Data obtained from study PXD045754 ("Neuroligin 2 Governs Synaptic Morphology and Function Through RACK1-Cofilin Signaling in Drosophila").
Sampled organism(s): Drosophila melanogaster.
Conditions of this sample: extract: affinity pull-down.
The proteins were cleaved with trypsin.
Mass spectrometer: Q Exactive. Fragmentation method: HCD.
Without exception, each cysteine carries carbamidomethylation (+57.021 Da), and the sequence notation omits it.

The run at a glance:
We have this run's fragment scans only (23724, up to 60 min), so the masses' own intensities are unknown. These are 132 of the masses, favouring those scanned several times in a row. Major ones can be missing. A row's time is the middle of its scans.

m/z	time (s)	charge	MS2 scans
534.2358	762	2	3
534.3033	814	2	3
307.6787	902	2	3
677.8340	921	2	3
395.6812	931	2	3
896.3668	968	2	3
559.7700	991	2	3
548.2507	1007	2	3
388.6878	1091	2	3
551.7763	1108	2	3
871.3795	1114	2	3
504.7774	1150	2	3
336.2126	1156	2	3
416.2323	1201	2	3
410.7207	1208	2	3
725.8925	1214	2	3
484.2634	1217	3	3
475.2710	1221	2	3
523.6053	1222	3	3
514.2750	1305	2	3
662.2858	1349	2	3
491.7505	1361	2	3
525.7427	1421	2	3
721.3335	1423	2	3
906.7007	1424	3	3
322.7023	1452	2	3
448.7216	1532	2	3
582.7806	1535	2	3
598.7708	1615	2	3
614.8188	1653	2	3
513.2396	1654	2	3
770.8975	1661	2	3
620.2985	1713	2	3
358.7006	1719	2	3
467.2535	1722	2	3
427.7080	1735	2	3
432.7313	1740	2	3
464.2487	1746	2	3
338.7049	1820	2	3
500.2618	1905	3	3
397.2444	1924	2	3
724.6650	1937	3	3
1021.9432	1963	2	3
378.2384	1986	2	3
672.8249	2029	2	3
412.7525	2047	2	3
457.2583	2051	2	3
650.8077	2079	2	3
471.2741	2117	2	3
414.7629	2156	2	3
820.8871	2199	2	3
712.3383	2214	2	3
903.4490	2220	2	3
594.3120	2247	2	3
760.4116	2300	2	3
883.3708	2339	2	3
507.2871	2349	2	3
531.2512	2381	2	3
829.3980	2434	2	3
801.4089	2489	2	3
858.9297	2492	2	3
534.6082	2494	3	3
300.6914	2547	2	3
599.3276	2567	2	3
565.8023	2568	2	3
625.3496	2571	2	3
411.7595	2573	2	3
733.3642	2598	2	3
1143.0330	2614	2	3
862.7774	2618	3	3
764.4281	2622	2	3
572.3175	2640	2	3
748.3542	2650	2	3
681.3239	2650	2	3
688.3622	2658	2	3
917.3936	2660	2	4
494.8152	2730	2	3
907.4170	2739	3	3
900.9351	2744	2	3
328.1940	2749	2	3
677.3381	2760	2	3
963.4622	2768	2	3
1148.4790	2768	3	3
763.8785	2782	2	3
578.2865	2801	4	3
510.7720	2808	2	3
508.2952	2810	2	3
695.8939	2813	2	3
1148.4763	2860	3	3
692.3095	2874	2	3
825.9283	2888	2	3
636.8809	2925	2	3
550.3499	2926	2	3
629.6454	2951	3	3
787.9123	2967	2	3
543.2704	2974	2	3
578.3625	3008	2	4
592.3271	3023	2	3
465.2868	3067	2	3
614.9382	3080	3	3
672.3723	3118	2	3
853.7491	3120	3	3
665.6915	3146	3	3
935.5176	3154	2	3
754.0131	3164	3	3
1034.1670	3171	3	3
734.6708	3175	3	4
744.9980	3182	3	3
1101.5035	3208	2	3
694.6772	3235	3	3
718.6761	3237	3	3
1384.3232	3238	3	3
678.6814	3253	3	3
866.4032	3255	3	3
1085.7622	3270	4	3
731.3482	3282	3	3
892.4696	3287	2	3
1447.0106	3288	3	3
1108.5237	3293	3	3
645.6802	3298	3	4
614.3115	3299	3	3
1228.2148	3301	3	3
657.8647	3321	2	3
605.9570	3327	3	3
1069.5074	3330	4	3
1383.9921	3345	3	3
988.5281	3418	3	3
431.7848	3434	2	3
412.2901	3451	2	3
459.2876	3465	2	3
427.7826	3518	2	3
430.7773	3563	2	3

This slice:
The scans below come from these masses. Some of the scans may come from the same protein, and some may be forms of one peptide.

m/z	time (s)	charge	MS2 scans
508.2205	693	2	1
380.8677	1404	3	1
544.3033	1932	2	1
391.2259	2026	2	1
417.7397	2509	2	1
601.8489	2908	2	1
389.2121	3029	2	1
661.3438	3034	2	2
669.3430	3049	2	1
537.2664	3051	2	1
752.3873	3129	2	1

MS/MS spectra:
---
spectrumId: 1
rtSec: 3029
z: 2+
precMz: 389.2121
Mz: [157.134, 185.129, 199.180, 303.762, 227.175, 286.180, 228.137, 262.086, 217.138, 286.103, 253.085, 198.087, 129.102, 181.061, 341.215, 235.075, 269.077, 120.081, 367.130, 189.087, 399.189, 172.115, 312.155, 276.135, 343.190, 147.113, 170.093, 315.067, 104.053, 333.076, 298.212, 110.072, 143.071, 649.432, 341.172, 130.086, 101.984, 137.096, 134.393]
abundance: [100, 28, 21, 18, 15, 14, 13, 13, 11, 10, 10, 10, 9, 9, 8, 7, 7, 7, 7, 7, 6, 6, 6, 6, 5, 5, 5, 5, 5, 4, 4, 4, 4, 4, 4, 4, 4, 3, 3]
Fragment matches:
- 104.053: imm M
- 157.134: a2
- 185.129: b2
- 189.087: y2-CH4SO
- 235.075: y2-H2O
- 253.085: y2
- 298.212: b3
- 367.130: y3
Interpretation: AIILNM(ox)S
Conf.: probable, 90%
Alternatives: none found

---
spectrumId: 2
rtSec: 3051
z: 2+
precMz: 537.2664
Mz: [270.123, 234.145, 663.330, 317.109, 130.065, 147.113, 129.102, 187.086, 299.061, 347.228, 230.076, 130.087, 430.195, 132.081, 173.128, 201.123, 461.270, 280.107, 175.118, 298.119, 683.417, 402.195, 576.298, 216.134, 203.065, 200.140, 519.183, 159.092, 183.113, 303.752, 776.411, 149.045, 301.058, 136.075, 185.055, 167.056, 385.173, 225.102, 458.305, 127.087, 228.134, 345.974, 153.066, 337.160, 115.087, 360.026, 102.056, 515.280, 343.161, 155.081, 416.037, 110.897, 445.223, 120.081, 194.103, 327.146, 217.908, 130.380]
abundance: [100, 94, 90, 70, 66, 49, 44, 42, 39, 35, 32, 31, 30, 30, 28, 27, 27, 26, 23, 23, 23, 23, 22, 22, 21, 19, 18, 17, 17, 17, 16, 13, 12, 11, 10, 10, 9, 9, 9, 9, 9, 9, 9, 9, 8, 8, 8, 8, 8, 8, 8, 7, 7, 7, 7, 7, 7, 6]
Fragment matches:
- 129.102: y1-H2O
- 130.087: y1-NH3
- 147.113: y1
- 159.092: imm W
- 173.128: int LS-CO
- 183.113: int LS-H2O
- 185.055: int SD-H2O
- 200.140: int NI-CO
- 201.123: int LS
- 203.065: int SD
- 216.134: y2-H2O
- 228.134: int NI
- 230.076: int DN
- 234.145: y2
- 270.123: a2
- 280.107: b2-H2O
- 298.119: b2
- 317.109: int SDN
- 343.161: int DNI
- 347.228: y3
- 430.195: int LSDN
- 461.270: y4
- 576.298: y5
- 663.330: y6
- 776.411: y7
Interpretation: (pyro)-QWLSDNISK
Conf.: confident, 99%
Alternatives: none found

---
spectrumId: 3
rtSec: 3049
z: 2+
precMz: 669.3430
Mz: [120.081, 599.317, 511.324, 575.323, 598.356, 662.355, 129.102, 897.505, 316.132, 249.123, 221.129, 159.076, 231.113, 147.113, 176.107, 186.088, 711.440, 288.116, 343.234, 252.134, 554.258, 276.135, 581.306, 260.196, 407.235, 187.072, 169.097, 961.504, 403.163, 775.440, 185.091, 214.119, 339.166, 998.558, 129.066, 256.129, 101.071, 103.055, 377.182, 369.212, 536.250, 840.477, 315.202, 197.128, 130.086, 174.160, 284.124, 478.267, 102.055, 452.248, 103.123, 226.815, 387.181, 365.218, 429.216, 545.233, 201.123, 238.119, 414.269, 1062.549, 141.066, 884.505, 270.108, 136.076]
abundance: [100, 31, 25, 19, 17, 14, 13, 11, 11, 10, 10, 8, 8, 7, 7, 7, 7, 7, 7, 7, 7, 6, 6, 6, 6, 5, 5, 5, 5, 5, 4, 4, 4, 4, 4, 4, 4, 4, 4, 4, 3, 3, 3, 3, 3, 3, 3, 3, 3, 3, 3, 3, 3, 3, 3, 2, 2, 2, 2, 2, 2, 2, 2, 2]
Fragment matches:
- 101.071: a2
- 102.055: imm E
- 120.081: imm F
- 129.066: b2
- 129.102: y1-H2O
- 130.086: y1-NH3
- 147.113: y1
- 238.119: int SPA-H2O
- 256.129: int SPA
- 260.196: y2
- 276.135: b3
- 316.132: int PAM(ox)
- 343.234: y3-CH4SO
- 369.212: int ISPA
- 377.182: b4
- 403.163: int SPAM(ox)
- 407.235: y3
- 414.269: y4-CH4SO
- 429.216: int PAM(ox)L
- 478.267: y4
- 511.324: y5-CH4SO
- 545.233: b6-H2O
- 575.323: y5
- 598.356: y6-CH4SO
- 662.355: y6
- 711.440: y7-CH4SO
- 775.440: y7
- 840.477: y8-CH4SO
- 897.505: y9-CH4SO
- 961.504: y9
- 998.558: y10-CH4SO
- 1062.549: y10
Interpretation: GAFTGEISPAM(ox)LK
Conf.: confident, 99%
Alternatives: none found

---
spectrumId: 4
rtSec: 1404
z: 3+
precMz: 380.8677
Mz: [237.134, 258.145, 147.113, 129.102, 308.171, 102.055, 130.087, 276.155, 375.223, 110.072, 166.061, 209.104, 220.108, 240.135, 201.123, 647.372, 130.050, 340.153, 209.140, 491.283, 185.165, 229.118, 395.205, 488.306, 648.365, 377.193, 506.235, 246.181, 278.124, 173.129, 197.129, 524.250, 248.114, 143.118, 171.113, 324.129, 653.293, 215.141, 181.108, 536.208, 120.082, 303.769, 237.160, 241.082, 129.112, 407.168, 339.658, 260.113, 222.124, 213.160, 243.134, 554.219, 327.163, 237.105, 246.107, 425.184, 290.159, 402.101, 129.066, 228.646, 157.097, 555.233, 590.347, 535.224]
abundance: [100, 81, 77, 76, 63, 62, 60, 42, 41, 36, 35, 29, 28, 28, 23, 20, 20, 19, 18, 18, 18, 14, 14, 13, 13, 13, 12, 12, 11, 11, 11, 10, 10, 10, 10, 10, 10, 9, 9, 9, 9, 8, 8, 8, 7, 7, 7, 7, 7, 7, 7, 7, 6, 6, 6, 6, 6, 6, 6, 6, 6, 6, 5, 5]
Fragment matches:
- 102.055: imm E
- 110.072: imm H
- 129.102: y1-H2O
- 130.087: y1-NH3
- 147.113: y1
- 181.108: int HA-CO
- 185.165: int LV-CO
- 201.123: int VE-CO
- 209.104: int HA
- 209.140: a2
- 213.160: int LV
- 215.141: int EL-CO
- 229.118: int VE
- 237.134: b2
- 243.134: int EL
- 258.145: y2-H2O
- 276.155: y2
- 290.159: b3-H2O
- 308.171: b3
- 375.223: y3
- 377.193: b4-H2O
- 395.205: b4
- 488.306: y4
- 506.235: b5-H2O
- 524.250: b5
- 653.293: b6
Interpretation: VHASEELVEK
Conf.: confident, 99%
Alternatives: none found

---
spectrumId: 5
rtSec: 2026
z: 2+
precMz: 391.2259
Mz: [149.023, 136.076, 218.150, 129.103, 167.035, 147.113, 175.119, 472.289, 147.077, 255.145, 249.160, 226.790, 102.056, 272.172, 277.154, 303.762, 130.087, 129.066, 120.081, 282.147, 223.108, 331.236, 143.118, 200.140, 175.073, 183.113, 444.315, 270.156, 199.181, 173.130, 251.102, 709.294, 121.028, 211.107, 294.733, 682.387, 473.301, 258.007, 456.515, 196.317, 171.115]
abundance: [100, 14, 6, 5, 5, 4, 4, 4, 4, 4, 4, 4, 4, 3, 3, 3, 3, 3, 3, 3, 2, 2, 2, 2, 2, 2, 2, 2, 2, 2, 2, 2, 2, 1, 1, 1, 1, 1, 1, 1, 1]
Fragment matches:
- 129.103: y1-H2O
- 130.087: y1-NH3
- 136.076: imm Y
- 147.077: a2
- 147.113: y1
- 175.073: b2
- 200.140: y2-H2O
- 218.150: y2
- 331.236: y3
- 444.315: y4
Interpretation: SSYLLAK
Conf.: confident, 98%
Alternatives: none found

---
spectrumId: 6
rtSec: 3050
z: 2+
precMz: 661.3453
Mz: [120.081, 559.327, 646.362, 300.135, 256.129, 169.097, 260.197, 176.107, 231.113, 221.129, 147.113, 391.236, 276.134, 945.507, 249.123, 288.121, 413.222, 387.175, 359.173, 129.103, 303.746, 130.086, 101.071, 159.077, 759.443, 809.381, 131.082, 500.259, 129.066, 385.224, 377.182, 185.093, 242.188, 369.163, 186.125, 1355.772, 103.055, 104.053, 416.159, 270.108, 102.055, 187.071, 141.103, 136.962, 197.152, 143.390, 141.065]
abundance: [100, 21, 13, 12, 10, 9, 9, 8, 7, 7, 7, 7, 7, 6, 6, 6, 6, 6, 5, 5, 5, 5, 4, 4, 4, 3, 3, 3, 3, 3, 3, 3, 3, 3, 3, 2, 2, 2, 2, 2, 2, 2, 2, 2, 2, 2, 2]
Against scan 3, the neutral mass is about 16.00 Da lighter. The peaks in common include that scan's b2, b3, b4, y1 and y2. Shifted by that mass: that scan's y3 to 391.236, y5 to 559.327, y6 to 646.362, y7 to 759.443, y9 to 945.507.
Fragment matches:
- 101.071: a2
- 102.055: imm E
- 104.053: imm M
- 120.081: imm F
- 129.066: b2
- 129.103: y1-H2O
- 130.086: y1-NH3
- 131.082: int TG-CO
- 141.065: int TG-H2O
- 141.103: int PA-CO
- 147.113: y1
- 159.077: int TG
- 169.097: int PA
- 185.093: int SP
- 187.071: int GE
- 221.129: int FT-CO
- 231.113: int FT-H2O
- 242.188: y2-H2O
- 249.123: int FT
- 256.129: int SPA
- 260.197: y2
- 270.108: int TGE-H2O
- 276.134: b3
- 288.121: int TGE
- 300.135: int PAM
- 359.173: b4-H2O
- 377.182: b4
- 391.236: y3
- 413.222: int PAML
- 559.327: y5
- 646.362: y6
- 759.443: y7
- 945.507: y9
Interpretation: GAFTGEISPAMLK
Conf.: confident, 99%
Alternatives: none found

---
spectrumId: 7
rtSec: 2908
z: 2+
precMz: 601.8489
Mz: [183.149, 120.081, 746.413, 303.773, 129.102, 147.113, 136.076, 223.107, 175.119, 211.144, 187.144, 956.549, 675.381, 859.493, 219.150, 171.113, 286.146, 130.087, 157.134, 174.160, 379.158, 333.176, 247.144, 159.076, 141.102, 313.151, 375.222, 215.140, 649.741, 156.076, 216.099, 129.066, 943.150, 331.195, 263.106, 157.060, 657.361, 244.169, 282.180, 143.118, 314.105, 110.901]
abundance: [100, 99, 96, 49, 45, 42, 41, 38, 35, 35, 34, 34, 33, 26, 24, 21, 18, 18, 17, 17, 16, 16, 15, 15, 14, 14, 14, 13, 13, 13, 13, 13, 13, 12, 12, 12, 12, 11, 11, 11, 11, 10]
Fragment matches:
- 120.081: imm F
- 175.119: y1
- 219.150: a2
- 247.144: b2
- 282.180: int PIA
- 286.146: y2-NH3
- 657.361: y6-H2O
- 675.381: y6
- 746.413: y7
- 859.493: y8
- 956.549: y9
Interpretation: VFPIATASLQR
Conf.: confident, 99%
Alternatives: none found

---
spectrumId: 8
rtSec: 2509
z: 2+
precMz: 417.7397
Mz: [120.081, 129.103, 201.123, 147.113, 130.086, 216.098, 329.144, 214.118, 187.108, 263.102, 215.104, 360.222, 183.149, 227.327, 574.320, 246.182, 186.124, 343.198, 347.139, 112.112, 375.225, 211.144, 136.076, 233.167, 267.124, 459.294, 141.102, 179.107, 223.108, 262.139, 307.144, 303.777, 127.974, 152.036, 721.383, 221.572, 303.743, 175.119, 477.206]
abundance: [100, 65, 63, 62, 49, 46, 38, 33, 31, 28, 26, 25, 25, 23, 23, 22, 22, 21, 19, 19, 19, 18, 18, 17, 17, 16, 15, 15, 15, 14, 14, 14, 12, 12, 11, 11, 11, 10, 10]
Fragment matches:
- 120.081: imm F
- 129.103: y1-H2O
- 130.086: y1-NH3
- 147.113: y1
- 233.167: a2
- 246.182: y2
- 329.144: int DVN
- 343.198: y3-NH3
- 360.222: y3
- 459.294: y4
- 574.320: y5
- 721.383: y6
Interpretation: IFDVNVK
Conf.: confident, 99%
Alternatives: none found

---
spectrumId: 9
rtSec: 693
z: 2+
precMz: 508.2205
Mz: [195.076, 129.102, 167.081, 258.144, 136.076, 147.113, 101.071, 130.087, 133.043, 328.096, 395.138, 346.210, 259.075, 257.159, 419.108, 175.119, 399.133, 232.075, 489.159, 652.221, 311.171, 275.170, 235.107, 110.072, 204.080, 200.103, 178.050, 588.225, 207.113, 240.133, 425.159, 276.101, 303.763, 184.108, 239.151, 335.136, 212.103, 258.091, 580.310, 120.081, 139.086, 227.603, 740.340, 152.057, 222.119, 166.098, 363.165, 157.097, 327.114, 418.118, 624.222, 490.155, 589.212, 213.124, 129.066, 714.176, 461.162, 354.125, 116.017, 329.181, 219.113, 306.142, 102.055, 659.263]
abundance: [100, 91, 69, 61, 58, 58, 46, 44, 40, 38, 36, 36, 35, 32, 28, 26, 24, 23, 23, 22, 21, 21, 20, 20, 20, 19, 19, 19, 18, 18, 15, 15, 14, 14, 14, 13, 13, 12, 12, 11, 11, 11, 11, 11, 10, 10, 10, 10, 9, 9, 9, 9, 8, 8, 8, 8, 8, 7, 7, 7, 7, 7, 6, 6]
Fragment matches:
- 101.071: a1
- 129.102: y1-H2O
- 130.087: y1-NH3
- 133.043: imm C(cam)
- 136.076: imm Y
- 147.113: y1
- 212.103: b2-CH4SO
- 257.159: y2-H2O
- 258.091: b2-H2O
- 258.144: y2-NH3
- 259.075: b2-NH3
- 275.170: y2
- 276.101: b2
- 306.142: int AYA
- 329.181: y3-NH3
- 346.210: y3
- 363.165: int YAQ
- 395.138: int CAY
- 418.118: b3-H2O
- 419.108: b3-NH3
- 489.159: b4-H2O
- 580.310: y5
- 652.221: b5-H2O
- 740.340: y6
Interpretation: QM(ox)CAYAQK
Conf.: confident, 99%
Alternatives: none found

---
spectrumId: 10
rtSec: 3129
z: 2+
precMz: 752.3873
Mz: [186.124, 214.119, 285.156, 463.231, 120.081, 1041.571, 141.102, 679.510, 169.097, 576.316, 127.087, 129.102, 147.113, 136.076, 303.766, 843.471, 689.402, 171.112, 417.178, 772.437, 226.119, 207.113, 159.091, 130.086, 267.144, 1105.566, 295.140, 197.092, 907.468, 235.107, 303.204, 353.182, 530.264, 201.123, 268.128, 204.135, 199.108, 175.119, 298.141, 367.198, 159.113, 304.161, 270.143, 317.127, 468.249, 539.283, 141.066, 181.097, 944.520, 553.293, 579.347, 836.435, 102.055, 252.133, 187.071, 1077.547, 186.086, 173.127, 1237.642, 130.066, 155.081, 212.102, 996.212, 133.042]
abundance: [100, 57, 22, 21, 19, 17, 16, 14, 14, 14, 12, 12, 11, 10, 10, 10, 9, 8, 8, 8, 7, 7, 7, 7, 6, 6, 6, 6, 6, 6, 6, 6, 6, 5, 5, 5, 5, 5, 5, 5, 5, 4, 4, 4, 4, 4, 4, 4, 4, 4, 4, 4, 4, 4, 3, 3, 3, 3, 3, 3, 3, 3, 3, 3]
Fragment matches:
- 129.102: y1-H2O
- 130.086: y1-NH3
- 133.042: imm C(cam)
- 147.113: y1
- 171.112: int VA
- 181.097: int PT-H2O
- 186.086: int AN
- 186.124: a2
- 197.092: b2-NH3
- 199.108: int PT
- 212.102: int NP
- 214.119: b2
- 252.133: int PTA-H2O
- 267.144: b3-H2O
- 268.128: b3-NH3
- 270.143: int PTA
- 285.156: b3
- 303.204: y3
- 317.127: int CGV
- 417.178: int PTAM(ox)
- 463.231: y4
- 530.264: int PTAM(ox)L
- 553.293: y10²⁺
- 576.316: y5
- 689.402: y6
- 772.437: y7-CH4SO
- 836.435: y7
- 843.471: y8-CH4SO
- 907.468: y8
- 944.520: y9-CH4SO
- 1041.571: y10-CH4SO
- 1105.566: y10
Interpretation: NVANPTAM(ox)LLCGVK
Conf.: confident, 99%
Alternatives: none found

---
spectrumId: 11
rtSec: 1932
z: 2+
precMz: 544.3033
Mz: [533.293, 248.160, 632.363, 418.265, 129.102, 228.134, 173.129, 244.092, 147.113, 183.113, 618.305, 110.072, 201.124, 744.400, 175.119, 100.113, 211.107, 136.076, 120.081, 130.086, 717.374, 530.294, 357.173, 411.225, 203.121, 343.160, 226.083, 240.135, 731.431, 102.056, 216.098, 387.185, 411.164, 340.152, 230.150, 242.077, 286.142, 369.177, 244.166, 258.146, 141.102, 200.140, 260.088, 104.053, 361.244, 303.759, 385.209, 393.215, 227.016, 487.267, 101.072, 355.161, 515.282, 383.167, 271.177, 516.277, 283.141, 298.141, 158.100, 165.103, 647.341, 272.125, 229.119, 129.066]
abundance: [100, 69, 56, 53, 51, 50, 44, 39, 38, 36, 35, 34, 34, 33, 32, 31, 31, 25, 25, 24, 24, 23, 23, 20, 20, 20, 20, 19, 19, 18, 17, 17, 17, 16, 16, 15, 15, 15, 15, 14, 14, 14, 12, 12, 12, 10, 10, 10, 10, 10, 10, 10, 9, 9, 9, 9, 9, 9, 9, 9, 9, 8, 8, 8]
Fragment matches:
- 102.056: imm E
- 129.102: y1-H2O
- 130.086: y1-NH3
- 147.113: y1
- 200.140: a2
- 211.107: b2-NH3
- 228.134: b2
- 230.150: y2-H2O
- 248.160: y2
- 258.146: y5-H2O²⁺
- 272.125: int VN(deam)G
- 286.142: int N(deam)GL
- 340.152: b3-NH3
- 343.160: int NEV
- 357.173: b3
- 361.244: y3
- 385.209: int VN(deam)GL
- 387.185: int N(deam)GLT
- 418.265: y4
- 515.282: y5-H2O
- 533.293: y5
- 632.363: y6
- 731.431: y7
Interpretation: INEVVN(deam)GLTK
Conf.: confident, 99%
Alternatives: none found

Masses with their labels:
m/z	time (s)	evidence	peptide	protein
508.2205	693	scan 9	QM(ox)CAYAQK	Tpi
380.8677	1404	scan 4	VHASEELVEK	Obp99b
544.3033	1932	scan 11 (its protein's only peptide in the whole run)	INEVVN(deam)GLTK	Paf-AHalpha (rests on one peptide)
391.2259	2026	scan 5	SSYLLAK	Dhrs4
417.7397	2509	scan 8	IFDVNVK	Dhrs4
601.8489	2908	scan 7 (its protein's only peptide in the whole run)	VFPIATASLQR	hoe1 (rests on one peptide)
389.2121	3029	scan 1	AIILNM(ox)S	Idh3b
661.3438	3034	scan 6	GAFTGEISPAMLK	Tpi
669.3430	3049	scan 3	GAFTGEISPAM(ox)LK	Tpi
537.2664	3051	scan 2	(pyro)-QWLSDNISK	Tpi
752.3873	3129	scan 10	NVANPTAM(ox)LLCGVK	Idh3b

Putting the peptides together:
- Scans 1 and 10: 2 peptides of Isocitric dehydrogenase subunit beta (Idh3b, Q9VD58). These scans cover residues 307-320 and 364-370 of its 370 residues.
- Scans 2, 3, 6 and 9: 3 peptides of Triosephosphate isomerase (Tpi, P29613). These scans cover residues 71-83, 145-152 and 189-197 of its 247 residues.
- Scans 5 and 8: 2 peptides of Dehydrogenase/reductase 4 (Dhrs4, Q9VRJ4). These scans cover residues 176-189 of its 317 residues.